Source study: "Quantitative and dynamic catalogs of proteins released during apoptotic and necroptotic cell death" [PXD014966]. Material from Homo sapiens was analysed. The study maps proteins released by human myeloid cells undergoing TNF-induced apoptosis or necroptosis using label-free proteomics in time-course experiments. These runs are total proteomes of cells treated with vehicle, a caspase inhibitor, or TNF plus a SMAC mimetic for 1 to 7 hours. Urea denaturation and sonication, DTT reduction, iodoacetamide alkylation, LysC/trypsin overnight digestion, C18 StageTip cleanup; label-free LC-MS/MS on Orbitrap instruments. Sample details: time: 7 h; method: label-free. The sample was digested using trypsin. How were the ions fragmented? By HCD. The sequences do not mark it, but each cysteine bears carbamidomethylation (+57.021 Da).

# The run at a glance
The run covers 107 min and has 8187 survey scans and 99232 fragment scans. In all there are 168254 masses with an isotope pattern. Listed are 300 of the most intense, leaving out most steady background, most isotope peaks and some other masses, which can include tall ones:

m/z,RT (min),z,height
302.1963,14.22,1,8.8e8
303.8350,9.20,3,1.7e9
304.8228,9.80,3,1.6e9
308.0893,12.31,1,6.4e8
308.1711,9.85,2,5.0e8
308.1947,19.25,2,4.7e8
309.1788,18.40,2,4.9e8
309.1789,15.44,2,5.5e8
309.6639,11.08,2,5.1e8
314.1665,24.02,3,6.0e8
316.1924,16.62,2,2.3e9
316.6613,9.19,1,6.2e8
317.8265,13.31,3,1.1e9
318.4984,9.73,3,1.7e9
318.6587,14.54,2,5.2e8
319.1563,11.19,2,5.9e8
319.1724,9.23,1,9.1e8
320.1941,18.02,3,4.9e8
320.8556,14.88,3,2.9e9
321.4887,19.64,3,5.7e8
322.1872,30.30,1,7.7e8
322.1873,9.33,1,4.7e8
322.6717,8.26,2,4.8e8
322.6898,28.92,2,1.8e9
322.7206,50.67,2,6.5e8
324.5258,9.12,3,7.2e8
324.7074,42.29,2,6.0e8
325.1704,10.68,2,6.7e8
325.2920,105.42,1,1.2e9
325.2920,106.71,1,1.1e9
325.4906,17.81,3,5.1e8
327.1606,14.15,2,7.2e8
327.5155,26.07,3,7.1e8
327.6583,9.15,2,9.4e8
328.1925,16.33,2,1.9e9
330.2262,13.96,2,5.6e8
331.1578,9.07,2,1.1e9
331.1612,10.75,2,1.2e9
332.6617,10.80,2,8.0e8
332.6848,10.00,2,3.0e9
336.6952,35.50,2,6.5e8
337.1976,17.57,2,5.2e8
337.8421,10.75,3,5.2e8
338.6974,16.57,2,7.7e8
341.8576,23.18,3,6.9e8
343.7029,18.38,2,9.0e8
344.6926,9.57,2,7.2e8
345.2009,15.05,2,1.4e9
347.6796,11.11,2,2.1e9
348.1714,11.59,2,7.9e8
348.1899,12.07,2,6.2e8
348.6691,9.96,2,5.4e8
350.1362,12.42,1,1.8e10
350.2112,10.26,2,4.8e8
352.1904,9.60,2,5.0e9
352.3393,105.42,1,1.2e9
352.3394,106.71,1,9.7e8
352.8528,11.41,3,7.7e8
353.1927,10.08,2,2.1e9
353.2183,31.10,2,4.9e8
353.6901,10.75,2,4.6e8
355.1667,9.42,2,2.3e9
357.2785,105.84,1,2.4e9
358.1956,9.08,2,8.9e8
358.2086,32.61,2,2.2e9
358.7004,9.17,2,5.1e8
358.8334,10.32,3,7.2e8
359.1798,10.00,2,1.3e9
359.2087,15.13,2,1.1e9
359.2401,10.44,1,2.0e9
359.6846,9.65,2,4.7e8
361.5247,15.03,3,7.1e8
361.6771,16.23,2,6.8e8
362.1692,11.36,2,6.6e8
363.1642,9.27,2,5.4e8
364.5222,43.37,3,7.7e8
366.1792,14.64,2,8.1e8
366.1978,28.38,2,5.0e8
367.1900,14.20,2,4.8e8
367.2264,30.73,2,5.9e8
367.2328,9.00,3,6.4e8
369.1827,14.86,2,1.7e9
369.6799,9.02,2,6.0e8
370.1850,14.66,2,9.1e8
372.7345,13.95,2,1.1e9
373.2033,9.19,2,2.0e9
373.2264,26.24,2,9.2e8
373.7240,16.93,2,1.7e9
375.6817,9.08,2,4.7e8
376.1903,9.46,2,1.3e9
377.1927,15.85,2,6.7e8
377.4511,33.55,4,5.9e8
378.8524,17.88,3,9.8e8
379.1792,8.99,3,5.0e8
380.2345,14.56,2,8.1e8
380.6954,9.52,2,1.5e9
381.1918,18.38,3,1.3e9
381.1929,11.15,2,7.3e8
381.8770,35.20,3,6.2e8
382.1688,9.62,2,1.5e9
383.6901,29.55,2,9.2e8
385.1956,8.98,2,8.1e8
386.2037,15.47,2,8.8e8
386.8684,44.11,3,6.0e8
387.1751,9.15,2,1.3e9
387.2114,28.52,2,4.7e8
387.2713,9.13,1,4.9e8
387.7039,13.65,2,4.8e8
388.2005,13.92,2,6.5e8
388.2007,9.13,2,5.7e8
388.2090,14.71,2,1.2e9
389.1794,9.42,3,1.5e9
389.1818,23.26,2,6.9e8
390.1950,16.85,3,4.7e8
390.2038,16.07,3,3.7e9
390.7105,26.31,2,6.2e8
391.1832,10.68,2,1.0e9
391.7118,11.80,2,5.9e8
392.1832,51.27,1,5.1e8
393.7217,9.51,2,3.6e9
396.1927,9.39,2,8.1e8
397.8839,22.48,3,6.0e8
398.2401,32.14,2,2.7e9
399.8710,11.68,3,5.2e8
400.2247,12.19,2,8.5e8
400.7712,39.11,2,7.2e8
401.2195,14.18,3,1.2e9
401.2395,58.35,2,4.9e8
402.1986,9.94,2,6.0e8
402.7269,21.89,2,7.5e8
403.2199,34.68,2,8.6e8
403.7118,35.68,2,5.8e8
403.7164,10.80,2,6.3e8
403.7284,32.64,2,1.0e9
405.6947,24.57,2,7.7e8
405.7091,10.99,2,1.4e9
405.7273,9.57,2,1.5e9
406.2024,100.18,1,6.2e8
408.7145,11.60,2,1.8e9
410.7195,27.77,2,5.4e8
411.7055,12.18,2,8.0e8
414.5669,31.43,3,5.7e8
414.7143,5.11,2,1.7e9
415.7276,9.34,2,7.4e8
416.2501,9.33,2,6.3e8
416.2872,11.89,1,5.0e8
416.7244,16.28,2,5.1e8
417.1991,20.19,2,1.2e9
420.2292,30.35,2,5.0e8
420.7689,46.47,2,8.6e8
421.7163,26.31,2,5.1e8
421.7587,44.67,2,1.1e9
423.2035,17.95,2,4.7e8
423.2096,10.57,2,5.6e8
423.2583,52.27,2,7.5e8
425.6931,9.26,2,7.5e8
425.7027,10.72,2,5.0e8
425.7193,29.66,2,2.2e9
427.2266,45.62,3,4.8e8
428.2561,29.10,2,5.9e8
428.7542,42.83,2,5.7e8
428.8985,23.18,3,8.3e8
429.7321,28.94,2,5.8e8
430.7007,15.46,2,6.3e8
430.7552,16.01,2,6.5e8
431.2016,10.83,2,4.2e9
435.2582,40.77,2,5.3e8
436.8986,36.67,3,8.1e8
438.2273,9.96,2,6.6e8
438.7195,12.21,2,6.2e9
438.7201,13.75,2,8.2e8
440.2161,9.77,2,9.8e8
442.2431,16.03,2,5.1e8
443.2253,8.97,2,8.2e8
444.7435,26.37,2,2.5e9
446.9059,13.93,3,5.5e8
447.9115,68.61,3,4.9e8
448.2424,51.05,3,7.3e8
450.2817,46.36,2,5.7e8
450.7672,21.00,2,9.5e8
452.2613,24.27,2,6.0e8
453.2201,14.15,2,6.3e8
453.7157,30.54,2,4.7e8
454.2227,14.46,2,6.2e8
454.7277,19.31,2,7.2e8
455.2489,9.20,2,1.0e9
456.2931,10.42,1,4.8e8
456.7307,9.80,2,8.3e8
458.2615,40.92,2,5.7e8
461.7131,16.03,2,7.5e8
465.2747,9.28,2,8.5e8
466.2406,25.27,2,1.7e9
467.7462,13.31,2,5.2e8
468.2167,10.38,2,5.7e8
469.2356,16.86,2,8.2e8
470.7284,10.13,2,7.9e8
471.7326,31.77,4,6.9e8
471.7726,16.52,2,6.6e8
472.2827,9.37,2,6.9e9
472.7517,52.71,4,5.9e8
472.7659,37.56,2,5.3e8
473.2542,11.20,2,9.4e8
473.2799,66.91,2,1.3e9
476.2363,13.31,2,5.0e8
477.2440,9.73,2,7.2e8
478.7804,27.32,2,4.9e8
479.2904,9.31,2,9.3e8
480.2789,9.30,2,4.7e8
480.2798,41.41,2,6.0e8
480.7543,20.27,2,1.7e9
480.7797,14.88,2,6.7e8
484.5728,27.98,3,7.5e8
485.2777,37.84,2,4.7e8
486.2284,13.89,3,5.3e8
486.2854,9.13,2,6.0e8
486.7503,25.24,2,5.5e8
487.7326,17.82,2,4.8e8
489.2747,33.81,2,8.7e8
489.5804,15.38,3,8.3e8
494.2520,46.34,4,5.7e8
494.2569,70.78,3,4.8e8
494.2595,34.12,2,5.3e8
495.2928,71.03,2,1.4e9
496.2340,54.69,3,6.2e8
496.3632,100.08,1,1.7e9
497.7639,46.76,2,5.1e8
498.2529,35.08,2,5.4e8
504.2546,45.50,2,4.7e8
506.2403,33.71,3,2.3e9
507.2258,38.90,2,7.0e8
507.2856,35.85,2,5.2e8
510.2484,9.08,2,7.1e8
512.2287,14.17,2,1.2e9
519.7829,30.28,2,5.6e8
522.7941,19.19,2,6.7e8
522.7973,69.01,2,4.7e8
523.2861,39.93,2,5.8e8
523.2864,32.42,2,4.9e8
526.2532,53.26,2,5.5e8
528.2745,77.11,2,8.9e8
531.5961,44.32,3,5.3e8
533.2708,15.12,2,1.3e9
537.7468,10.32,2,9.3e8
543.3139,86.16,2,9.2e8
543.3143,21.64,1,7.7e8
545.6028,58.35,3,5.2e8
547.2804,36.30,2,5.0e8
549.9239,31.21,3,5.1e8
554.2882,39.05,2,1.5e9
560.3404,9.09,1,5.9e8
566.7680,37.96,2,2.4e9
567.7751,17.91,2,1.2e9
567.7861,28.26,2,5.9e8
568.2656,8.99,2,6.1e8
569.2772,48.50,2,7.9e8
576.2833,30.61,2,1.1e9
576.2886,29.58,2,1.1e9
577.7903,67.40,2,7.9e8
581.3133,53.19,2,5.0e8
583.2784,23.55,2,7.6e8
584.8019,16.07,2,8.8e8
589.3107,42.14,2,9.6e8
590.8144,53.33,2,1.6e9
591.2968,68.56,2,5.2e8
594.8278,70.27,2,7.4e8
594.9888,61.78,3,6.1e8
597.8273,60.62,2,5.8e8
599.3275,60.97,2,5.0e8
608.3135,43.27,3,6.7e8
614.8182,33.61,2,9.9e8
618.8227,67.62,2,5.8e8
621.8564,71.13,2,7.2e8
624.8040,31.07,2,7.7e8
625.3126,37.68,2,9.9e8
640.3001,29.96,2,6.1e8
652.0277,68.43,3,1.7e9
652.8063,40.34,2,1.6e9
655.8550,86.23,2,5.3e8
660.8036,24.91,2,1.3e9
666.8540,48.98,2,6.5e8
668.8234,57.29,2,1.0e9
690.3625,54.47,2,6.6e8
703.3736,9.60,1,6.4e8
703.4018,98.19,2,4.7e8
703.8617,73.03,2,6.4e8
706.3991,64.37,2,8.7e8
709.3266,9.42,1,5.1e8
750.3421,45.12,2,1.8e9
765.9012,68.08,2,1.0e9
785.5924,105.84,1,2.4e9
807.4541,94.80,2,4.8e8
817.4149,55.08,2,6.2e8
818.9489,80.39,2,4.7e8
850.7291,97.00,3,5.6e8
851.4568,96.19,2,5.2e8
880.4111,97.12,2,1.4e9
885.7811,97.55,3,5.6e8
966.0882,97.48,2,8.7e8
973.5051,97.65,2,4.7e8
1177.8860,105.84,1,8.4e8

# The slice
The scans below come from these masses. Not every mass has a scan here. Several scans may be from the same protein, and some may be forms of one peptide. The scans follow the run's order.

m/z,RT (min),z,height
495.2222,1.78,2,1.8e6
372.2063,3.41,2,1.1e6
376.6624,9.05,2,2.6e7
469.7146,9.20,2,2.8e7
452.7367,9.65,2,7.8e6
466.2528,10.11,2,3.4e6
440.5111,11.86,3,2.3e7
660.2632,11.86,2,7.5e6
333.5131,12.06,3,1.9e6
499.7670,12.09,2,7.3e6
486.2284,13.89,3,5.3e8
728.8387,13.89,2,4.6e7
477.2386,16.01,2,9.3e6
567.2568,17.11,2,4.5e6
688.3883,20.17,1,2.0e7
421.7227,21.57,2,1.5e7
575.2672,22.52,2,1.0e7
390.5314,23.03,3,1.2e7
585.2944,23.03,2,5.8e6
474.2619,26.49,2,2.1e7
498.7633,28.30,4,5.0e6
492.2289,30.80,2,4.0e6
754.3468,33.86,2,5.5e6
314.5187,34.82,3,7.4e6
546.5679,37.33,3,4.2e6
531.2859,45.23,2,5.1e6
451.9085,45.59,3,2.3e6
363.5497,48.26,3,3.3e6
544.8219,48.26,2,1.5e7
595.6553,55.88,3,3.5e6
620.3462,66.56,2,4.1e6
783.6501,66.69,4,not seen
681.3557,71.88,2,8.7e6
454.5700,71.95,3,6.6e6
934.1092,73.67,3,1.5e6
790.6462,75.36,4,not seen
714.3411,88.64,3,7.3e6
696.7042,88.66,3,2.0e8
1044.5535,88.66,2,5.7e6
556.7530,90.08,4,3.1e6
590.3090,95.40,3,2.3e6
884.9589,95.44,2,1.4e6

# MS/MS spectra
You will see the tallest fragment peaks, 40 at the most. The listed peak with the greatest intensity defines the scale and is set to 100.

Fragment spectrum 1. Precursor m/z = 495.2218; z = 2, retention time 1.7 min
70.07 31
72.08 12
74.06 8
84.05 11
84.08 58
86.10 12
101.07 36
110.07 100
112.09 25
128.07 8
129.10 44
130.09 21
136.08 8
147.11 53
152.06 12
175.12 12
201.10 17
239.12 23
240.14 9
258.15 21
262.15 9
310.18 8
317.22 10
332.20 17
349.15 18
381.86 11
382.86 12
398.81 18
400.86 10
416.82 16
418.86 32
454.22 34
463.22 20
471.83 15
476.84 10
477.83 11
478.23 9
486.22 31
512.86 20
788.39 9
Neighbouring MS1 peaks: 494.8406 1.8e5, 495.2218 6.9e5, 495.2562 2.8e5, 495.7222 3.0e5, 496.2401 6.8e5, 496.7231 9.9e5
Interpreted peaks: y(1) +K at 147.11; b(2) +HT at 239.12; y(1)-H2O at 129.10; y(1)-NH3 at 130.09; y(2)-H2O at 258.15; precursor-CH4SO++ at 463.22; precursor-H2O++ at 486.22; imm. T at 74.06; imm. E-H2O at 84.05; imm. K-NH3 at 84.08; imm. Q at 101.07; imm. H at 110.07
Possible peptides:
1) HTQEAM[Oxidation]EK, 90%

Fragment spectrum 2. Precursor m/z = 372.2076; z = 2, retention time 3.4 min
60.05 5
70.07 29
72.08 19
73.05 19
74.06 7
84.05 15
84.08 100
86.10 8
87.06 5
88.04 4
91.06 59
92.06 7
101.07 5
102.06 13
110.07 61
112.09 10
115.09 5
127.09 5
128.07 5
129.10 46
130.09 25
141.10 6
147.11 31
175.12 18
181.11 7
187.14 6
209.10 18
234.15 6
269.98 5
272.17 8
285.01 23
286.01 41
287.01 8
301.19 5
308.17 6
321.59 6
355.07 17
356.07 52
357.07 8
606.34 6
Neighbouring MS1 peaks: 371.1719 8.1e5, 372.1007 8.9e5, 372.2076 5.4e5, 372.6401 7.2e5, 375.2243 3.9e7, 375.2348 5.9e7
Interpreted peaks: y(1) +K at 147.11; y(2) +S at 234.15; y(6) at 606.34; b(2) +HA at 209.10; b(3) +V at 308.17; y(1)-H2O at 129.10; y(1)-NH3 at 130.09; a(2) at 181.11; imm. S at 60.05; imm. V at 72.08; imm. T at 74.06; imm. K-NH3 at 84.08; imm. H at 110.07
Possible peptides:
1) HAVTTSK, 99%

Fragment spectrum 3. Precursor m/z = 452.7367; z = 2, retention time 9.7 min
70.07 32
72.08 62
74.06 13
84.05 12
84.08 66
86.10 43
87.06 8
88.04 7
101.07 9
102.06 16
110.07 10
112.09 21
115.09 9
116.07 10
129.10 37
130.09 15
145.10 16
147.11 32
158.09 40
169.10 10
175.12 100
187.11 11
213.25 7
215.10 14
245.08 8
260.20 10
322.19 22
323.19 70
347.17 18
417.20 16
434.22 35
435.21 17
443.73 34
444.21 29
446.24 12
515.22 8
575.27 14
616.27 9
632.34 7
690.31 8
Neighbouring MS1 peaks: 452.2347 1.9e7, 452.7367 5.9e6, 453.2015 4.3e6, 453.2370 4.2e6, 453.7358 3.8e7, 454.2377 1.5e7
Interpreted peaks: y(1) +R at 175.12; y(5) at 632.34; b(4) at 515.22; b(5) +T at 616.27; y(1)-NH3 at 158.09; precursor-NH3++ at 443.73; imm. T at 74.06; imm. E-H2O at 84.05; imm. L/I at 86.10; imm. N at 87.06; imm. D at 88.04; imm. E at 102.06; imm. R-NH3 at 112.09
Possible peptides:
1) RDNETLR selected as M+1, 95%

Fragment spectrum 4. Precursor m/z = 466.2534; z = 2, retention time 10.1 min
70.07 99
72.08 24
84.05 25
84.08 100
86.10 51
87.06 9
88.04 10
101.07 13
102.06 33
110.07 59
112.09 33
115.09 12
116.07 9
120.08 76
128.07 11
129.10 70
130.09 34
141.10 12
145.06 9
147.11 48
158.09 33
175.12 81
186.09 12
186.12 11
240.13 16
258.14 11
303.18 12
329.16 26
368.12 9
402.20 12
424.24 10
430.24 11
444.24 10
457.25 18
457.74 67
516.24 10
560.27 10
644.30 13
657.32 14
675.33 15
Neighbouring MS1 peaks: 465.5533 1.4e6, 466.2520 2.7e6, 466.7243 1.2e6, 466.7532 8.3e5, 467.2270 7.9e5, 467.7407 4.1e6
Interpreted peaks: y(1) +R at 175.12; b(2) +EK at 258.14; y(1)-NH3 at 158.09; y(5)-NH3 at 657.32; b(2)-H2O at 240.13; a(1) at 102.06; precursor-H2O++ at 457.25; precursor-NH3++ at 457.74; imm. E-H2O at 84.05; imm. K-NH3 at 84.08; imm. N at 87.06; imm. Q at 101.07; imm. R-NH3 at 112.09
Possible peptides:
1) EKEQNKR, 50%
2) RTEEQLR, 10%

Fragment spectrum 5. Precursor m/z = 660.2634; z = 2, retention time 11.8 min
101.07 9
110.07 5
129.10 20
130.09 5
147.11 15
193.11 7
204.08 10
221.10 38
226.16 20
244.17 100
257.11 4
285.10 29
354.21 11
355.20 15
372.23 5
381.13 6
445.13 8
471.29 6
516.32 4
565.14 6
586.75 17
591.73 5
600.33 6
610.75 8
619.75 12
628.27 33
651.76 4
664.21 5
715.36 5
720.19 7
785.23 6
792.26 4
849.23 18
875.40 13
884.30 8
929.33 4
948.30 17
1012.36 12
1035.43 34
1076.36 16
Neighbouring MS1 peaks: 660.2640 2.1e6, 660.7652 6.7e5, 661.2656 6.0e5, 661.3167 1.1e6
Interpreted peaks: y(1) +K at 147.11; y(2) +P at 244.17; y(3) +Q at 372.23; y(4) +V at 471.29; y(5) +E at 600.33; y(6) +D at 715.36; y(7) +C at 875.40; y(8) +C at 1035.43; y(9)++ +H at 586.75; b(2) +M[Oxidation]H at 285.10; b(3) +C at 445.13; b(5) +CD at 720.19; b(6) +E at 849.23; b(7) +V at 948.30; b(8) +Q at 1076.36; y(1)-H2O at 129.10; y(1)-NH3 at 130.09; y(2)-H2O at 226.16; y(3)-H2O at 354.21; y(3)-NH3 at 355.20; b(2)-CH4SO at 221.10; b(3)-CH4SO at 381.13; b(6)-CH4SO at 785.23; b(7)-CH4SO at 884.30; b(8)-CH4SO at 1012.36; a(2) at 257.11; precursor-CH4SO++ at 628.27; CCDE internal at 565.14; imm. Q at 101.07; imm. H at 110.07
Possible peptides:
1) M[Oxidation]HCCDEVQPK, 99%

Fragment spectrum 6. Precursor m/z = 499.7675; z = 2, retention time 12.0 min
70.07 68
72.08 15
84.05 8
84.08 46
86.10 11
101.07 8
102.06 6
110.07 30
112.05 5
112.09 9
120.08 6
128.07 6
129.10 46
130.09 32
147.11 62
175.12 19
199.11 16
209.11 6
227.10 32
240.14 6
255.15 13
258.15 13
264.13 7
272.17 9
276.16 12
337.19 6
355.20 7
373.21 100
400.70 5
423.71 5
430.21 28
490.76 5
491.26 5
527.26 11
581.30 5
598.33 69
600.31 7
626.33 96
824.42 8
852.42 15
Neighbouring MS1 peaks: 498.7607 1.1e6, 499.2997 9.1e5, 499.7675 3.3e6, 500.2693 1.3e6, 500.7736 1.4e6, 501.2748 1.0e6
Interpreted peaks: y(1) +K at 147.11; y(2) +E at 276.16; y(3) +P at 373.21; b(4) at 430.21; b(5) +P at 527.26; b(5)++ at 264.13; b(6) +V at 626.33; b(8) +PE at 852.42; y(1)-H2O at 129.10; y(1)-NH3 at 130.09; y(2)-H2O at 258.15; y(3)-H2O at 355.20; y(8)-H2O at 824.42; a(6) at 598.33; precursor-NH3++ at 491.26; EP-CO internal at 199.11; EP internal at 227.10; imm. P at 70.07; imm. V at 72.08; imm. E-H2O at 84.05; imm. K-NH3 at 84.08; imm. E at 102.06; imm. R-NH3 at 112.09
Possible peptides:
1) RGSEPVPEK, 99%

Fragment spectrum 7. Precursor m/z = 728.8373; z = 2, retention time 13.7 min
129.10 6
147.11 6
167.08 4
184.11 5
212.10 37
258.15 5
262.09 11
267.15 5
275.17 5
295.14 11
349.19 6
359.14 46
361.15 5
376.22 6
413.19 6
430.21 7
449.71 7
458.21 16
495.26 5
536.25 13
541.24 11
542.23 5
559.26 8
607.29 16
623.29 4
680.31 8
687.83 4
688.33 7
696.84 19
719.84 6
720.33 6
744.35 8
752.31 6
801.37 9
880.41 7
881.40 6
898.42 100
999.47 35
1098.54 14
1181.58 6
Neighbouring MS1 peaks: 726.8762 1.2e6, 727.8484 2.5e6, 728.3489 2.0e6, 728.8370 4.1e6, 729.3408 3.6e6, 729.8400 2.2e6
Interpreted peaks: y(1) +K at 147.11; y(2) +Q at 275.17; y(3) +T at 376.22; y(4) +C at 536.25; y(5) +A at 607.29; y(6) +H at 744.35; y(7) +G at 801.37; y(8) +P at 898.42; y(8)++ at 449.71; y(9) +T at 999.47; y(10) +V at 1098.54; y(11)++ +M[Oxidation] at 623.29; y(12)++ +N at 680.31; b(2) +PN at 212.10; b(3) +M[Oxidation] at 359.14; b(4) +V at 458.21; b(5) +T at 559.26; y(1)-H2O at 129.10; y(2)-NH3 at 258.15; y(8)-H2O at 880.41; y(11)-CH4SO at 1181.58; b(3)-CH4SO at 295.14; b(5)-CH4SO at 495.26; b(5)-H2O at 541.24; b(5)-NH3 at 542.23; a(2) at 184.11; a(4) at 430.21; precursor-CH4SO++ at 696.84; precursor-H2O++ at 719.84; precursor-NH3++ at 720.33; NM[Oxidation] internal at 262.09; NM[Oxidation]V internal at 361.15
Possible peptides:
1) PNM[Oxidation]VTPGHACTQK, 99%

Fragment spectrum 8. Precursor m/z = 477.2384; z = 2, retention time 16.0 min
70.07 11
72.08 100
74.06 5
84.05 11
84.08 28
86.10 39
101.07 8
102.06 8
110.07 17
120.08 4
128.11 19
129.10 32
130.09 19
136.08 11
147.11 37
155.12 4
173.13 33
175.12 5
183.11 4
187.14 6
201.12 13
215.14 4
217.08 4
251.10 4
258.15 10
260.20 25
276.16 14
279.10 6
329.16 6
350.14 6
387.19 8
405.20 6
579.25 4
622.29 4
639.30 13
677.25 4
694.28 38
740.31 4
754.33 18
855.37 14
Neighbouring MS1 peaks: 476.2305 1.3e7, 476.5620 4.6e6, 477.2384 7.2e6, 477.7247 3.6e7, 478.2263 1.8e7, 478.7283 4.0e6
Interpreted peaks: y(1) +K at 147.11; y(2) +L at 260.20; b(3) +RGD at 329.16; b(5) +SY at 579.25; b(6) +D at 694.28; y(1)-H2O at 129.10; y(1)-NH3 at 130.09; b(6)-NH3 at 677.25; imm. K-NH3 at 84.08; imm. L/I at 86.10; imm. Y at 136.08
Possible peptides:
1) RGDSYDLK, 98%
Probably co-isolated: VTDYAEEK/2 at m/z 477.72, with b(2) at 201.12; y(2) at 276.16; y(3) at 405.20; y(5) at 639.30; y(6) at 754.33; y(7) at 855.37

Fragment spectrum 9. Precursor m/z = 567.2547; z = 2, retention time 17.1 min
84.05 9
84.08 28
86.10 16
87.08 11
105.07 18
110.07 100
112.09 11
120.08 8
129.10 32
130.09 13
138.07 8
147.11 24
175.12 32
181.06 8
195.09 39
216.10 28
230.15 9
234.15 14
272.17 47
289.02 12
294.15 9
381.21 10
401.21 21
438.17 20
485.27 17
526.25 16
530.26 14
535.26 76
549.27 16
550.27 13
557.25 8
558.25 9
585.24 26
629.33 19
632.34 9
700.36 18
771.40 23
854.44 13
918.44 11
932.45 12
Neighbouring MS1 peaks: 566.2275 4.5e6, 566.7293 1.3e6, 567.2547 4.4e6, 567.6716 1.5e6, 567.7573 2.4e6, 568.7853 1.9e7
Interpreted peaks: y(1) +K at 147.11; y(2) +M[Oxidation] at 294.15; y(5) +PGT at 549.27; b(2) +HG at 195.09; b(4) +QD at 438.17; b(5) +F at 585.24; y(1)-H2O at 129.10; y(1)-NH3 at 130.09; y(2)-CH4SO at 230.15; y(5)-CH4SO at 485.27; y(6)-CH4SO at 632.34; y(9)-CH4SO at 932.45; a(5) at 557.25; precursor-CH4SO++ at 535.26; precursor-H2O++ at 558.25; imm. Q-NH3 at 84.05; imm. K-NH3 at 84.08; imm. H at 110.07; imm. F at 120.08
Possible peptides:
1) HGQDFPGTM[Oxidation]K, 99%

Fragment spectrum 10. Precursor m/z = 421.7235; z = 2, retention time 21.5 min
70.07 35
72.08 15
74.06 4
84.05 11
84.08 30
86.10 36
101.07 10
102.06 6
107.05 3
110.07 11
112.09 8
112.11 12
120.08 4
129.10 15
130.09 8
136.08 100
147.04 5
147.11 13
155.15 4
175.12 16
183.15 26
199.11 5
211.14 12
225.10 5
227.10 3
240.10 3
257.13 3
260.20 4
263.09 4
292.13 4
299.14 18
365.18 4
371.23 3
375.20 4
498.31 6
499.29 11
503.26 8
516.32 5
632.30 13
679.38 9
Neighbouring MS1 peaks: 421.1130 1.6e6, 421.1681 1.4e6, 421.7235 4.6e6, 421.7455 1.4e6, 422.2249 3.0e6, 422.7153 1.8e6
Interpreted peaks: y(1) +R at 175.12; y(4) +AQQ[Deamidated] at 503.26; y(5) +E at 632.30; y(6)++ +P at 365.18; b(2) +LP at 211.14; a(2) at 183.15; imm. P at 70.07; imm. E-H2O at 84.05; imm. L/I at 86.10; imm. Q at 101.07; imm. E at 102.06; imm. R-NH3 at 112.09
Possible peptides:
1) LPEAQQ[Deamidated]R, 35%
2) LPEAQ[Deamidated]QR, 25%

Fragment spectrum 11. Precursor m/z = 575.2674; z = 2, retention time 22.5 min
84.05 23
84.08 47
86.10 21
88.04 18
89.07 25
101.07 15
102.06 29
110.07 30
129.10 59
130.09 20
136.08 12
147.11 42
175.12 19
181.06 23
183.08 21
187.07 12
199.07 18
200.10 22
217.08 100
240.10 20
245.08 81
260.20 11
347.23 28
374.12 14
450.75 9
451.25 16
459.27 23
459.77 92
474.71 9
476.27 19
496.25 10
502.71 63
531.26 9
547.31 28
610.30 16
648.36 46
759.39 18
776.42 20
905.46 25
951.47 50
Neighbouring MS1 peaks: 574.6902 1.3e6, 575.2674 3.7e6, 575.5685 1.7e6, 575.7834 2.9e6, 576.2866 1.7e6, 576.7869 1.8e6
Interpreted peaks: y(1) +K at 147.11; y(2) +I at 260.20; y(3) +S at 347.23; y(4) +E at 476.27; y(5) +A at 547.31; y(6) +T at 648.36; y(7) +Q at 776.42; y(8) +E at 905.46; b(2) +DE at 245.08; b(3) +E at 374.12; y(1)-H2O at 129.10; y(1)-NH3 at 130.09; y(7)-NH3 at 759.39; a(1) at 88.04; a(2) at 217.08; imm. E-H2O at 84.05; imm. K-NH3 at 84.08; imm. L/I at 86.10; imm. Q at 101.07; imm. E at 102.06
Possible peptides:
1) DEEQTAESIK, 99%

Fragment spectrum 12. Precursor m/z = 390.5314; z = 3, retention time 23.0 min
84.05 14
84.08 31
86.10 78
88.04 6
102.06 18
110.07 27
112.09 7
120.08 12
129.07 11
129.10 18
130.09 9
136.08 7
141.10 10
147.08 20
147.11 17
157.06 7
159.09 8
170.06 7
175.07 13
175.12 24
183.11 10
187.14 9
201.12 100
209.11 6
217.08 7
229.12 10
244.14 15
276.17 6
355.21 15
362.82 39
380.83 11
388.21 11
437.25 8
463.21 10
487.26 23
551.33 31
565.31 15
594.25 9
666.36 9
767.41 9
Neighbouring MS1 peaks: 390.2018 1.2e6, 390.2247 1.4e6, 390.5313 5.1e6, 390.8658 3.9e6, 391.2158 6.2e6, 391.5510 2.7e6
Interpreted peaks: y(1) +K at 147.11; y(3) +HA at 355.21; y(5) +PV at 551.33; y(5)++ at 276.17; y(7) +SE at 767.41; b(2) +DL at 229.12; y(1)-H2O at 129.10; y(1)-NH3 at 130.09; y(4)-NH3 at 437.25; a(1) at 88.04; a(2) at 201.12; SS-CO internal at 147.08; SS-H2O internal at 157.06; SS internal at 175.07; HA internal at 209.11; SE internal at 217.08; imm. E-H2O at 84.05; imm. K-NH3 at 84.08; imm. L/I at 86.10; imm. E at 102.06; imm. H at 110.07
Possible peptides:
1) DLSSSEPVHAK, 99%

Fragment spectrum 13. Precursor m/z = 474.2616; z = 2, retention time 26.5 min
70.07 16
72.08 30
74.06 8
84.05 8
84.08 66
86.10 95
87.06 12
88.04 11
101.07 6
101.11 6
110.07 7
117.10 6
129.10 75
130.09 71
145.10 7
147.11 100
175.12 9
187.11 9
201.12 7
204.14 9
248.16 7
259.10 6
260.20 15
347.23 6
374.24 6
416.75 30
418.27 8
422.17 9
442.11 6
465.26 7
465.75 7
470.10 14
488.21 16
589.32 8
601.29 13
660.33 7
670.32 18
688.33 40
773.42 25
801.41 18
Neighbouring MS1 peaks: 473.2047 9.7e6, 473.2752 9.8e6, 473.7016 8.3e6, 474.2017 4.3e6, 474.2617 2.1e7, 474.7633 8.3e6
Interpreted peaks: y(1) +K at 147.11; y(2) +L at 260.20; y(3) +S at 347.23; y(7)++ at 416.75; b(4) at 488.21; b(5) +L at 601.29; b(6) +S at 688.33; b(7) +L at 801.41; y(1)-H2O at 129.10; y(1)-NH3 at 130.09; b(6)-H2O at 670.32; a(1) at 88.04; a(6) at 660.33; a(7) at 773.42; precursor-H2O++ at 465.26; precursor-NH3++ at 465.75; LS internal at 201.12; imm. E-H2O at 84.05; imm. K-NH3 at 84.08; imm. L/I at 86.10; imm. K at 101.11
Possible peptides:
1) DRSELSLK, 99%

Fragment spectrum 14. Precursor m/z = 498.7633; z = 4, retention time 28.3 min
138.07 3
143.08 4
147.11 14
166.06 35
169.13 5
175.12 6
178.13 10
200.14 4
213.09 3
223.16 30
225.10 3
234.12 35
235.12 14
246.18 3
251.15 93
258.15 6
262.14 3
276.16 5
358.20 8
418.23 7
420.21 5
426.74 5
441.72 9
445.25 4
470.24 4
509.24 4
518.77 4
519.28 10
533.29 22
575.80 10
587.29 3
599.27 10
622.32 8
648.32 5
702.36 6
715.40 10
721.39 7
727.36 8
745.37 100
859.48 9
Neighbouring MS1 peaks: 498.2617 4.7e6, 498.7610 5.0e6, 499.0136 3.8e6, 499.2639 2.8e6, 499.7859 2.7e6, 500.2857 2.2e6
Interpreted peaks: y(1) +K at 147.11; y(4) +PSS at 418.23; y(5) +T at 519.28; y(7) +PV at 715.40; y(7)++ at 358.20; y(8)++ +H at 426.74; y(9)++ +S at 470.24; y(10)++ +P at 518.77; b(2) +PH at 235.12; b(6)-H2O at 587.29
Possible peptides:
1) PHSVPSHTLPSHPVTPSSK, 90%

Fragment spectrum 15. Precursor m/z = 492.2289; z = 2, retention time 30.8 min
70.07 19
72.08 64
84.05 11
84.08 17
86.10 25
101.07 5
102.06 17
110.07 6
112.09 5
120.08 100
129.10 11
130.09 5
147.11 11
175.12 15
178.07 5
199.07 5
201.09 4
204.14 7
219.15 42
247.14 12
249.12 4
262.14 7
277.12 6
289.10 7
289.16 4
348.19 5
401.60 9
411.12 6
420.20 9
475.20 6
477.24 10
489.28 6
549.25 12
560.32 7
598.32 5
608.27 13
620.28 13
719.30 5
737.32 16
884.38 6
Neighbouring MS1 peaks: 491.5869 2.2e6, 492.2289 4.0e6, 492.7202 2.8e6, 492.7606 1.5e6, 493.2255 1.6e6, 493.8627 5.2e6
Interpreted peaks: y(1) +K at 147.11; y(2) +D at 262.14; y(4) +SQ at 477.24; y(5) +M at 608.27; y(6) +E at 737.32; y(7) +F at 884.38; b(2) +VF at 247.14; y(1)-H2O at 129.10; y(1)-NH3 at 130.09; y(6)-H2O at 719.30; a(2) at 219.15; a(3) at 348.19; FE-CO internal at 249.12; FE internal at 277.12; imm. V at 72.08; imm. E-H2O at 84.05; imm. K-NH3 at 84.08; imm. Q at 101.07; imm. E at 102.06; imm. F at 120.08
Possible peptides:
1) VFEMSQDK, 99%

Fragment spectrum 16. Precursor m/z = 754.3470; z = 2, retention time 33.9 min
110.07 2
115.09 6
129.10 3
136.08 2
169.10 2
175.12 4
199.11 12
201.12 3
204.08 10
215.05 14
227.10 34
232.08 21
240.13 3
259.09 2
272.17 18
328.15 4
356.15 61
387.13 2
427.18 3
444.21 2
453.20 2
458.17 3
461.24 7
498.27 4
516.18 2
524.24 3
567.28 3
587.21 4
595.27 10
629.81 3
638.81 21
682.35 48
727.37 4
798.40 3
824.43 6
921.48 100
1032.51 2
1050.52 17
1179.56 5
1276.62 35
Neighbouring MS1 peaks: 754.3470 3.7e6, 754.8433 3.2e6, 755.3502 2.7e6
Interpreted peaks: y(1) +R at 175.12; y(2) +P at 272.17; y(4) +PE at 498.27; y(6) +PS at 682.35; y(8) +AA at 824.43; y(9) +P at 921.48; y(9)++ at 461.24; y(10) +E at 1050.52; y(11) +E at 1179.56; y(12) +P at 1276.62; y(12)++ at 638.81; b(2) +AC at 232.08; b(4) +PE at 458.17; b(5) +E at 587.21; y(10)-H2O at 1032.51; y(12)-H2O++ at 629.81; a(2) at 204.08; PA internal at 169.10; PE-CO internal at 199.11; PE internal at 227.10; PAA internal at 240.13; EE internal at 259.09; PEE internal at 356.15; CPE internal at 387.13; EEPA internal at 427.18; PEEP internal at 453.20; CPEE internal at 516.18; PEEPA internal at 524.24; PEEPAA internal at 595.27
Possible peptides:
1) ACPEEPAAPSPEPR, 99%

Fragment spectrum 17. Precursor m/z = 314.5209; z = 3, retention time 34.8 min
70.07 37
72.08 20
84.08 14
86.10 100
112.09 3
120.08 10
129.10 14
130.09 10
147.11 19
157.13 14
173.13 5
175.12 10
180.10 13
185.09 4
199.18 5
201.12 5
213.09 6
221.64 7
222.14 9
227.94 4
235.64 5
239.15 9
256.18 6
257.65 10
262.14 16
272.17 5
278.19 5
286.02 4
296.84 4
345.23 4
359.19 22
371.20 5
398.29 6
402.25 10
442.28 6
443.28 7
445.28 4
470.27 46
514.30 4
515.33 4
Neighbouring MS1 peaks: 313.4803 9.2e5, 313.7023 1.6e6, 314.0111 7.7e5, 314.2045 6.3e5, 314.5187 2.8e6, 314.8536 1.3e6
Interpreted peaks: y(1) +K at 147.11; y(2) +D at 262.14; y(3) +P at 359.19; y(3)++ at 180.10; b(2) +VR at 256.18; b(4) +VD at 470.27; b(4)++ at 235.64; y(1)-H2O at 129.10; y(1)-NH3 at 130.09; b(2)-NH3 at 239.15; a(4) at 442.28; PD-CO internal at 185.09; PD internal at 213.09; RVD internal at 371.20; imm. P at 70.07; imm. V at 72.08; imm. K-NH3 at 84.08; imm. L/I at 86.10; imm. R-NH3 at 112.09
Possible peptides:
1) VRVDLPDK, 90%

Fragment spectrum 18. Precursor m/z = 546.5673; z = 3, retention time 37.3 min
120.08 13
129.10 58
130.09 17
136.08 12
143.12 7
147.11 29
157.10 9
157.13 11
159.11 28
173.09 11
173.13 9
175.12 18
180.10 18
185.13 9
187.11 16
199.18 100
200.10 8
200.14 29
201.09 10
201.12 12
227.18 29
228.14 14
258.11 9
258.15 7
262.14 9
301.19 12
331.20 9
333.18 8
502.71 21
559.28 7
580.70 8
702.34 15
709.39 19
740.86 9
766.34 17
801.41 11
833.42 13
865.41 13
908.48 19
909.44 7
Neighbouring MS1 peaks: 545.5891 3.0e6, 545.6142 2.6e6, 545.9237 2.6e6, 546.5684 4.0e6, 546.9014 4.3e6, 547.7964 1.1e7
Interpreted peaks: nothing assigned
Possible peptides: no reliable match

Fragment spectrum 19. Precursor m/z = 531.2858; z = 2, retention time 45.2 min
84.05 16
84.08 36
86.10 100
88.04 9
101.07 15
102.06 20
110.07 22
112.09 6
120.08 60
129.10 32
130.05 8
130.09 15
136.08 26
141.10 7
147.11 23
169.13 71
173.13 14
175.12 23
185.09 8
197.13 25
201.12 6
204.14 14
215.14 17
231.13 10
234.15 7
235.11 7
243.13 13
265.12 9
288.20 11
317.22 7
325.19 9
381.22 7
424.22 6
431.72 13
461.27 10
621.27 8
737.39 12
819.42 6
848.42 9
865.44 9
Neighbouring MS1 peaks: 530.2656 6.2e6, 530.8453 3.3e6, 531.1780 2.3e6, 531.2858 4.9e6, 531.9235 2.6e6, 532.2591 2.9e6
Interpreted peaks: y(1) +K at 147.11; y(2) +G at 204.14; y(3) +L at 317.22; y(5) +GS at 461.27; y(7) +FE at 737.39; y(8) +Q at 865.44; b(2) +PV at 197.13; b(3) +Q at 325.19; y(1)-H2O at 129.10; y(1)-NH3 at 130.09; y(8)-NH3 at 848.42; y(8)-H2O++ at 424.22; a(2) at 169.13; SL-CO internal at 173.13; SL internal at 201.12; imm. E-H2O at 84.05; imm. K-NH3 at 84.08; imm. L/I at 86.10; imm. Q at 101.07; imm. E at 102.06; imm. F at 120.08
Possible peptides:
1) PVQFEGSLGK, 99%

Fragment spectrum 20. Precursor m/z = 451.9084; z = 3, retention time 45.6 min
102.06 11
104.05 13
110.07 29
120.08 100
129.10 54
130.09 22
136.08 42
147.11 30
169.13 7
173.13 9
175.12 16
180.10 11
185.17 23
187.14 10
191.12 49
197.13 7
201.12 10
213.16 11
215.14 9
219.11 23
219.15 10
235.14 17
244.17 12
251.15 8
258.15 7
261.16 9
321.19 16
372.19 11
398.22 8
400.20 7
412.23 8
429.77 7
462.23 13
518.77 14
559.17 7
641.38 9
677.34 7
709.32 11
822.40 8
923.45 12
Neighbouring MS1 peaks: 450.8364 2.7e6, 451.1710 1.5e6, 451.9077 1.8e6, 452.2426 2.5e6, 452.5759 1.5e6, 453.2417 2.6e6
Interpreted peaks: y(1) +K at 147.11; y(3) +HQ at 412.23; y(5) +CH at 709.32; y(6) +L at 822.40; y(7) +T at 923.45; y(7)++ at 462.23; y(8)++ +L at 518.77; b(2) +AF at 219.11; y(1)-H2O at 129.10; y(1)-NH3 at 130.09; y(2)-NH3 at 258.15; a(2) at 191.12; VL-CO internal at 185.17; LT-CO internal at 187.14; LT-H2O internal at 197.13; VL internal at 213.16; LT internal at 215.14; imm. H at 110.07; imm. F at 120.08
Possible peptides:
1) AFVLTLCHHQK, 99%

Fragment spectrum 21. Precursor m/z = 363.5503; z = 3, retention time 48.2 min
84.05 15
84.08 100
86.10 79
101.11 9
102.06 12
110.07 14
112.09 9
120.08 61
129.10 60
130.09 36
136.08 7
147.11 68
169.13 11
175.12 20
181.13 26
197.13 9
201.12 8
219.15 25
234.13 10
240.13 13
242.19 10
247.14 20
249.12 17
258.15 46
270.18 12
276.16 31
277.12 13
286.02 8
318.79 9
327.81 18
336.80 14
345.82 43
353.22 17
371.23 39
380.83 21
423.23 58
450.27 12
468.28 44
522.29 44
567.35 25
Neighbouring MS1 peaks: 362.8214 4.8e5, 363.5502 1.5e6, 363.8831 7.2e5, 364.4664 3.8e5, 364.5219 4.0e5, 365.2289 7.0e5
Interpreted peaks: y(1) +K at 147.11; y(2) +E at 276.16; y(3) +F at 423.23; y(4) +V at 522.29; b(2) +KL at 242.19; b(3) +E at 371.23; b(4) +P at 468.28; b(5) +V at 567.35; y(1)-H2O at 129.10; y(1)-NH3 at 130.09; y(2)-H2O at 258.15; b(3)-H2O at 353.22; b(4)-H2O at 450.27; a(1) at 101.11; PV-CO internal at 169.13; PV internal at 197.13; VF-CO internal at 219.15; VF internal at 247.14; FE-CO internal at 249.12; FE internal at 277.12; imm. E-H2O at 84.05; imm. K-NH3 at 84.08; imm. L/I at 86.10; imm. E at 102.06; imm. F at 120.08
Possible peptides:
1) KLEPVVFEK, 99%

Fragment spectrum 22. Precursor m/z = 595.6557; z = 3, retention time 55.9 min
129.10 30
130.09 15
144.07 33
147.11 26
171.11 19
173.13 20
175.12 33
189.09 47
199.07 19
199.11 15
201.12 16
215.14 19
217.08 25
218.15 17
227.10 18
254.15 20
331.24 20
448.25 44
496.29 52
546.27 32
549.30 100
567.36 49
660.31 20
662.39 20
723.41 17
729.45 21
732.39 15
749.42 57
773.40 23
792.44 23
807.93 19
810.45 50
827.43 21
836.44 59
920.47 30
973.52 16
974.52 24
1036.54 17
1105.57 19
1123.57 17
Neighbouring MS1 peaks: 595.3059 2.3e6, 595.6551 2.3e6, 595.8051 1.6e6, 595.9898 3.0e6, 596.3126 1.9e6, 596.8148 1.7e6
Interpreted peaks: y(1) +R at 175.12; y(4) +SVS at 448.25; y(5) +T at 549.30; y(6) +L at 662.39; y(7) +S at 749.42; y(15)++ at 807.93; y(16)++ +G at 836.44; b(2) +LG at 171.11; b(7) at 723.41; b(8) +S at 810.45; b(10) +PE at 1036.54; b(11) +S at 1123.57; y(7)-NH3 at 732.39; y(16)-H2O++ at 827.43; b(8)-H2O at 792.44; b(11)-H2O at 1105.57; SL-CO internal at 173.13; TS internal at 189.09; ES-H2O internal at 199.07; PE-CO internal at 199.11; SL internal at 201.12; LT internal at 215.14; ES internal at 217.08; PE internal at 227.10; LRPE internal at 496.29
Possible peptides:
1) LGGLRPESPESLTSVSR, 99%

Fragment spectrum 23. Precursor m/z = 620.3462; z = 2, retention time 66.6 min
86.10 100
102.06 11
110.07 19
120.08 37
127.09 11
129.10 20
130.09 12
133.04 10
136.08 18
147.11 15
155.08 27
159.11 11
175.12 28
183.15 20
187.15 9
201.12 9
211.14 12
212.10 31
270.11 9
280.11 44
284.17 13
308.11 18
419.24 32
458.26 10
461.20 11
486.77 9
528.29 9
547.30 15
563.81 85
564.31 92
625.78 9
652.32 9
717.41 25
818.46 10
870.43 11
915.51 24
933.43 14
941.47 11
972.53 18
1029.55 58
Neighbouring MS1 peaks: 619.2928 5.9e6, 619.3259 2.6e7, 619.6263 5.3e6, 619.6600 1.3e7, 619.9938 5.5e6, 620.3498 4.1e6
Interpreted peaks: y(1) +R at 175.12; y(3) +PF at 419.24; y(4) +Q at 547.30; y(6) +GL at 717.41; y(7) +T at 818.46; y(8) +P at 915.51; y(8)++ at 458.26; y(9) +G at 972.53; y(9)++ at 486.77; y(10) +G at 1029.55; y(11)++ +P at 563.81; b(2) +LP at 211.14; a(2) at 183.15; PG-CO internal at 127.09; PG internal at 155.08; PGG internal at 212.10; imm. L/I at 86.10; imm. F at 120.08; y(11)++ 13C at 564.31
Possible peptides:
1) LPGGPTGLQPFR, 99%

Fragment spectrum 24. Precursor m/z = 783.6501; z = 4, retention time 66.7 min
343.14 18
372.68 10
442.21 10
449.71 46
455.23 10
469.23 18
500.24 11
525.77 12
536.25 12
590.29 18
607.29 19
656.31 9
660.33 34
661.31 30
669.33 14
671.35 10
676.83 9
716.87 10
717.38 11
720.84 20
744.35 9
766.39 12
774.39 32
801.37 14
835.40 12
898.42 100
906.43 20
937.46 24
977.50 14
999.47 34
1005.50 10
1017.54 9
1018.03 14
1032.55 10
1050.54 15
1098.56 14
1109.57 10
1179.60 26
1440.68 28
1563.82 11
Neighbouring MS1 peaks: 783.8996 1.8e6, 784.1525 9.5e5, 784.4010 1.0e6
Relative to scan 7, this peptide measures about 1674.91 Da heavier. Shared peaks include that scan's y(4), y(5), y(6), y(7), y(8), y(8)++ and y(9).
Interpreted peaks: y(4) at 536.25; y(5) +A at 607.29; y(6) +H at 744.35; y(6)++ at 372.68; y(7) +G at 801.37; y(8) +P at 898.42; y(8)++ at 449.71; y(9) +T at 999.47; y(9)++ at 500.24; y(13) at 1440.68; y(13)++ at 720.84; b(6) at 661.31; b(7) +I at 774.39; b(8) +Y at 937.46; b(8)++ at 469.23; b(9) +L at 1050.54; b(9)++ at 525.77; b(10) +E at 1179.60; b(10)++ at 590.29; b(12)++ +GT at 669.33; b(14) +LL at 1563.82; b(18)++ at 1017.54; b(12)-H2O++ at 660.33; b(13)-H2O++ at 716.87; PNM internal at 343.14; PNMV internal at 442.21; b(13)-H2O++ 13C at 717.38
Possible peptides:
1) ALSDHHIYLEGTLLKPNMVTPGHACTQK, 99%

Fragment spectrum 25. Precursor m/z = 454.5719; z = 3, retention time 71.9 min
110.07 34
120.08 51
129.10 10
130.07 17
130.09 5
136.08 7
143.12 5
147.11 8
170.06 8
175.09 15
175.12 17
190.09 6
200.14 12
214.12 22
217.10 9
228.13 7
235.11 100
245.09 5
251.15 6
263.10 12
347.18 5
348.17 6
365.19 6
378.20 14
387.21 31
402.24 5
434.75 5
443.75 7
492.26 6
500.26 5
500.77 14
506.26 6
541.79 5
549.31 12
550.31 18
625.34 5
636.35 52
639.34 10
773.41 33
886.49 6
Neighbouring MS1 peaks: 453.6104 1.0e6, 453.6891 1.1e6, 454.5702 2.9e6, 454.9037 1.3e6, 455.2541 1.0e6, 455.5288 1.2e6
Interpreted peaks: y(1) +R at 175.12; y(3) +QV at 402.24; y(4) +F at 549.31; y(5) +S at 636.35; y(6) +H at 773.41; y(6)++ at 387.21; y(7) +L at 886.49; y(7)++ at 443.75; y(8)++ +N at 500.77; y(9)++ +V at 550.31; b(2) +DF at 263.10; y(6)-H2O++ at 378.20; y(7)-H2O++ at 434.75; y(8)-NH3++ at 492.26; y(9)-NH3++ at 541.79; b(2)-H2O at 245.09; a(2) at 235.11; NL-CO internal at 200.14; VN internal at 214.12; NL internal at 228.13; LH internal at 251.15; NLH internal at 365.19; imm. H at 110.07; imm. F at 120.08
Possible peptides:
1) DFVNLHSFQVR, 99%

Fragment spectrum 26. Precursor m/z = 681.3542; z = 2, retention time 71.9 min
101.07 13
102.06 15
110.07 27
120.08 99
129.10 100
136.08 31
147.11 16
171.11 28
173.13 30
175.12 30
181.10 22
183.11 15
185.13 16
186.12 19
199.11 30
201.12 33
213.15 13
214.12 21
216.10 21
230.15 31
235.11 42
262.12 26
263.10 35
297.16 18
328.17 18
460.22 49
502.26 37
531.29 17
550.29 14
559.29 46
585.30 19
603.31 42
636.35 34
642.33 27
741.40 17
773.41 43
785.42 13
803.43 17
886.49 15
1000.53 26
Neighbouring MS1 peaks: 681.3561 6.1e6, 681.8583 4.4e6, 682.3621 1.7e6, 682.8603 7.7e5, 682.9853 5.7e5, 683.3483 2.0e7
Same neutral mass as scan 25, at another charge and at about the same time. Recurring here: that scan's b(2), y(1), y(5), y(6) and y(7).
Interpreted peaks: y(1) +R at 175.12; y(5) at 636.35; y(6) +H at 773.41; y(7) +L at 886.49; y(8) +N at 1000.53; b(2) +DF at 263.10; a(2) at 235.11; imm. Q at 101.07; imm. H at 110.07; imm. F at 120.08
Possible peptides:
1) DFVNLHSFQVR, 99%

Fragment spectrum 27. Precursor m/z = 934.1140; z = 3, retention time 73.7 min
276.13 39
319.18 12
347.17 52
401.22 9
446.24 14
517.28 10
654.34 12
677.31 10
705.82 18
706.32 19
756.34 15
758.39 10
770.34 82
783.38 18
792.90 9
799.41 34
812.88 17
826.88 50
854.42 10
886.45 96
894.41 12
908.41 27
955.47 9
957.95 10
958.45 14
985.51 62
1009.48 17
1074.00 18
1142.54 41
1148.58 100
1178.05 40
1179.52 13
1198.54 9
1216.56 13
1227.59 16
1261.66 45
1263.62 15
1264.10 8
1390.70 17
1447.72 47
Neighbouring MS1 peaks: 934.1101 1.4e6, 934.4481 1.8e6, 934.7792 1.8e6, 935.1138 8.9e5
Interpreted peaks: y(7) at 799.41; y(8) +S at 886.45; y(9) +V at 985.51; y(10) +Y at 1148.58; y(11) +I at 1261.66; y(12) +E at 1390.70; y(13) +G at 1447.72; y(14)++ +H at 792.90; y(18)++ at 1009.48; y(19)++ +E at 1074.00; y(20)++ +H at 1142.54; y(21)++ +A at 1178.05; y(22)++ +V at 1227.59; b(3) +GAF at 276.13; b(4) +A at 347.17; b(5) +V at 446.24; b(6) +A at 517.28; b(7) +H at 654.34; b(8) +E at 783.38; b(9) +A at 854.42; b(10) +T at 955.47; b(12) +TC at 1216.56; b(13)++ +H at 677.31; b(14)++ +G at 705.82; b(15)++ +E at 770.34; b(16)++ +I at 826.88; b(17)++ +Y at 908.41; b(18)++ +V at 957.95; b(12)-H2O at 1198.54; a(4) at 319.18; b(14)++ 13C at 706.32; b(18)++ 13C at 958.45
Possible peptides:
1) GAFAVAHEATTCHGEIYVSGGSLFYR, 99%

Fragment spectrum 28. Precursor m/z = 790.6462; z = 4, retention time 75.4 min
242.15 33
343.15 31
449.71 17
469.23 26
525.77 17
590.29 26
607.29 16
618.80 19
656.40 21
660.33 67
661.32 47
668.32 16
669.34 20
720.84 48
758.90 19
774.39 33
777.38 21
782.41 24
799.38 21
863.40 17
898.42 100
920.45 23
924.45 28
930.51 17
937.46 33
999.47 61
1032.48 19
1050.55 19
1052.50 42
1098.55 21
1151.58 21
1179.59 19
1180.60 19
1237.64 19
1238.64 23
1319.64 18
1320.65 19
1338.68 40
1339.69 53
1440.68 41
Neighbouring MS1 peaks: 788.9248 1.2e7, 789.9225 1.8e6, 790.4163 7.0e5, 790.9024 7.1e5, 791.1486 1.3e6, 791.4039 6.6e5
Interpreted peaks: y(5) at 607.29; y(8) +PGH at 898.42; y(8)++ at 449.71; y(9) +T at 999.47; y(10) +V at 1098.55; y(13) +PNM at 1440.68; y(13)++ at 720.84; b(6) at 661.32; b(7) +I at 774.39; b(8) +Y at 937.46; b(8)++ at 469.23; b(9) +L at 1050.55; b(9)++ at 525.77; b(10) +E at 1179.59; b(10)++ at 590.29; b(11)++ +G at 618.80; b(12)++ +T at 669.34; b(14)++ +LL at 782.41; b(12)-H2O at 1319.64; b(12)-H2O++ at 660.33; PNM internal at 343.15; b(10) 13C at 1180.60; b(12)-H2O 13C at 1320.65
Possible peptides:
1) ALSDHHIYLEGTLLK[Formyl]PNMVTPGHACTQK, 40%

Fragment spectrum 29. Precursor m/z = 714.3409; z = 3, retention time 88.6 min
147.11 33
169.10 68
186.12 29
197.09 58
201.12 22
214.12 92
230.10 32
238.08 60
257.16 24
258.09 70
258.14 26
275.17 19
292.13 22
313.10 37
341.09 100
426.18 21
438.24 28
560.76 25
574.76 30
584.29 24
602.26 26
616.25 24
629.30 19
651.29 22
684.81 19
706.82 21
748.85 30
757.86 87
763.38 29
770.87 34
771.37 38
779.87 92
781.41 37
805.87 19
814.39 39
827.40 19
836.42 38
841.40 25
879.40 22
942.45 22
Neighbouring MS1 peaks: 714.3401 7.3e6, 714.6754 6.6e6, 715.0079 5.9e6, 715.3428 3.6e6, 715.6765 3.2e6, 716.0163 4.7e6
Interpreted peaks: y(1) +K at 147.11; y(2) +Q at 275.17; y(3) +Y at 438.24; b(2) +VN at 214.12; b(5) +PCI at 584.29; y(2)-H2O at 257.16; y(2)-NH3 at 258.14; y(14)-NH3++ at 827.40; b(2)-NH3 at 197.09; a(2) at 186.12
Possible peptides:
1) VNPCIGGVILFHETLYQK and an iron(III) ion in place of three protons (+52.911 Da), position not fixed by the fragments, 40%

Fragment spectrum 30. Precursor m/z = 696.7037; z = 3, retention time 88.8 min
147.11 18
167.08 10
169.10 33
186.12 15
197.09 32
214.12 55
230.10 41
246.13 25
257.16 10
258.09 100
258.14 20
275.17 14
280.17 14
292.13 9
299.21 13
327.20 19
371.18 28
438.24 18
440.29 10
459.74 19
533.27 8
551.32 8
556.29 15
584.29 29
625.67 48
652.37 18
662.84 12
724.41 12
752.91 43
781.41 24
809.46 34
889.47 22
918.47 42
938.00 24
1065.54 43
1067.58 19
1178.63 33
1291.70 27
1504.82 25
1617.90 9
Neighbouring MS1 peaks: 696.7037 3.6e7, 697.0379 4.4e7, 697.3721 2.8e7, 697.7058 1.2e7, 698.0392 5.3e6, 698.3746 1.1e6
Interpreted peaks: y(1) +K at 147.11; y(2) +Q at 275.17; y(3) +Y at 438.24; y(4) +L at 551.32; y(5) +T at 652.37; y(6) +E at 781.41; y(7) +H at 918.47; y(7)++ at 459.74; y(8) +F at 1065.54; y(8)++ at 533.27; y(9) +L at 1178.63; y(10) +I at 1291.70; y(12)++ +GV at 724.41; y(13) +G at 1504.82; y(13)++ at 752.91; y(14) +I at 1617.90; y(14)++ at 809.46; y(15)++ +C at 889.47; y(16)++ +P at 938.00; y(16)+++ at 625.67; b(2) +VN at 214.12; b(5) +PCI at 584.29; y(2)-H2O at 257.16; b(2)-NH3 at 197.09; a(2) at 186.12; a(5) at 556.29; PC-CO internal at 230.10; PC internal at 258.09; YQ internal at 292.13; IGGV internal at 327.20; PCI internal at 371.18
Possible peptides:
1) VNPCIGGVILFHETLYQK, 99%

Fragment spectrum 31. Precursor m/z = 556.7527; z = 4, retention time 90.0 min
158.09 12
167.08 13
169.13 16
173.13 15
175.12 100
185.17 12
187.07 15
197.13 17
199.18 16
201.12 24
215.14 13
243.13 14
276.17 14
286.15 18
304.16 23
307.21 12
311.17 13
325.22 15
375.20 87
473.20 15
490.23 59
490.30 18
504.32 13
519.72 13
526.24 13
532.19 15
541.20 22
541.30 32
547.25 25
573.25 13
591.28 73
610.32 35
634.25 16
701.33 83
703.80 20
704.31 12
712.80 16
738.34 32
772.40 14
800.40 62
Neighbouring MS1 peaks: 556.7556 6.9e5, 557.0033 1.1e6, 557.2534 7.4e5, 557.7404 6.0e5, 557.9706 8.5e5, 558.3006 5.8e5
Interpreted peaks: nothing assigned
Possible peptides: not identified

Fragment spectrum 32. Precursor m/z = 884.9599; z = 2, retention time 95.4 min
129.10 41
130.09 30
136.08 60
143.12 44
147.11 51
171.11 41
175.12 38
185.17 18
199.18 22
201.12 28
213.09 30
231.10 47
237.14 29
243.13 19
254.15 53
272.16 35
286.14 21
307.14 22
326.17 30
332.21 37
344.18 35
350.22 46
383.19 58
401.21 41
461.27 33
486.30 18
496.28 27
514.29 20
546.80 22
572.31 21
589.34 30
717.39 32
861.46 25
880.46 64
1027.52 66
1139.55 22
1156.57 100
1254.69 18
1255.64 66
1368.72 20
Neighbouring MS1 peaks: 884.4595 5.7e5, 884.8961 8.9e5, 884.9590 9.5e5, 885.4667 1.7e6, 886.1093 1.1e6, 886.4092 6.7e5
Interpreted peaks: y(1) +K at 147.11; y(4) +NSL at 461.27; y(5) +Q at 589.34; y(6) +Q at 717.39; y(7) +Y at 880.46; y(8) +F at 1027.52; y(9) +E at 1156.57; y(10) +V at 1255.64; y(11) +L at 1368.72; b(2) +GL at 171.11; b(3) +T at 272.16; b(4) +E at 401.21; b(5) +L at 514.29; y(1)-H2O at 129.10; y(1)-NH3 at 130.09; y(5)-NH3 at 572.31; y(9)-NH3 at 1139.55; b(3)-H2O at 254.15; b(4)-H2O at 383.19; b(5)-H2O at 496.28; a(2) at 143.12; SL internal at 201.12; TE-H2O internal at 213.09; TE internal at 231.10; EL internal at 243.13; LTE-H2O internal at 326.17; LTE internal at 344.18; imm. Y at 136.08
Possible peptides:
1) GLTELVEFYQQNSLK, 99%

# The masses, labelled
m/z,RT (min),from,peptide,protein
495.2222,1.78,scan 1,HTQEAM[Oxidation]EK,VAV1
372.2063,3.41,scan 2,HAVTTSK,GTPBP10
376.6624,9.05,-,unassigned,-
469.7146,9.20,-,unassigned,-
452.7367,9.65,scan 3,RDNETLR selected as M+1,VAV1 (or a close relative)
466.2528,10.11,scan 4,EKEQNKR (only a guess),-
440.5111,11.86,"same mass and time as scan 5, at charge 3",M[Oxidation]HCCDEVQPK,MCM6
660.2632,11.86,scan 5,M[Oxidation]HCCDEVQPK,MCM6
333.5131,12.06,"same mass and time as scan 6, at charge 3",RGSEPVPEK,SMAP2
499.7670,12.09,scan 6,RGSEPVPEK,SMAP2
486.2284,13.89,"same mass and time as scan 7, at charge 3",PNM[Oxidation]VTPGHACTQK,ALDOA
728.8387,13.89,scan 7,PNM[Oxidation]VTPGHACTQK,ALDOA
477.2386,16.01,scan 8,RGDSYDLK,VAV1
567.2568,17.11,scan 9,HGQDFPGTM[Oxidation]K,VAV1
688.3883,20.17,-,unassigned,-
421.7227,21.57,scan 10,LPEAQQ[Deamidated]R (only a guess),"ARHGEF7, if the peptide is right"
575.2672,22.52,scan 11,DEEQTAESIK,MCM6
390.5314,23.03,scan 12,DLSSSEPVHAK,NOC3L
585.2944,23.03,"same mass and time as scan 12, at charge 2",DLSSSEPVHAK,NOC3L
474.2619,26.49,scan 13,DRSELSLK,VAV1
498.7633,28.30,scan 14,PHSVPSHTLPSHPVTPSSK,ARHGEF7
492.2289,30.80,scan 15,VFEMSQDK,MCM6
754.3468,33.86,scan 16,ACPEEPAAPSPEPR,KBTBD11
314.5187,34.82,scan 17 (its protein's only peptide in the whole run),VRVDLPDK,UBE2H (rests on one peptide)
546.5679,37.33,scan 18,unassigned,-
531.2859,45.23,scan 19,PVQFEGSLGK,PATL1
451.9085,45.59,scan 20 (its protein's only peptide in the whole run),AFVLTLCHHQK,GRB10 (rests on one peptide)
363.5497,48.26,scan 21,KLEPVVFEK,SMAP2
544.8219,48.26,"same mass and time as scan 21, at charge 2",KLEPVVFEK,SMAP2
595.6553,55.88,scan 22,LGGLRPESPESLTSVSR,CCDC86
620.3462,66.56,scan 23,LPGGPTGLQPFR,KBTBD11
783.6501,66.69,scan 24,ALSDHHIYLEGTLLKPNMVTPGHACTQK,ALDOA
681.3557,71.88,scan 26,DFVNLHSFQVR,VAV1
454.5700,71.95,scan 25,DFVNLHSFQVR,VAV1
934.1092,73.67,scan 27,GAFAVAHEATTCHGEIYVSGGSLFYR,KBTBD11
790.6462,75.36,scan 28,ALSDHHIYLEGTLLK[Formyl]PNMVTPGHACTQK (only a guess),"ALDOA, if the peptide is right"
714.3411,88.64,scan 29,VNPCIGGVILFHETLYQK with an iron(III) ion in place of three protons (+52.911 Da) (unlocalised) (only a guess),"ALDOA, if the peptide is right"
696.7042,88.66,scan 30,VNPCIGGVILFHETLYQK,ALDOA
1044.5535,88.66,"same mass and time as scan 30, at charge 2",VNPCIGGVILFHETLYQK,ALDOA
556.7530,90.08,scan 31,unassigned,-
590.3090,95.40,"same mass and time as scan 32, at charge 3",GLTELVEFYQQNSLK,VAV1
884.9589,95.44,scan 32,GLTELVEFYQQNSLK,VAV1

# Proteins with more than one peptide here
- Scans 1, 3, 8, 9, 13, 25, 26 and 32: 7 peptides of Proto-oncogene vav (VAV1, P15498). These scans cover residues 346-353, 375-381, 437-455, 567-576, 737-751 and 797-804 of its 845 residues. 1 of the peptides could also come from a close relative.
- Scans 5, 11 and 15: 3 peptides of DNA replication licensing factor MCM6 (MCM6, Q14566). These scans cover residues 317-326, 337-344 and 634-643 of its 821 residues.
- Scans 6 and 21: 2 peptides of Stromal membrane-associated protein 2 (SMAP2, Q8WU79). These scans cover residues 143-160 of its 429 residues.
- Scans 7, 24 and 30: 3 peptides of Fructose-bisphosphate aldolase A (ALDOA, P04075). These scans cover residues 70-87 and 216-243 of its 364 residues. Scans 28 and 29 may belong here too.
- Scans 16, 23 and 27: 3 peptides of Kelch repeat and BTB domain-containing protein 11 (KBTBD11, O94819). These scans cover residues 98-111, 444-469 and 543-554 of its 623 residues.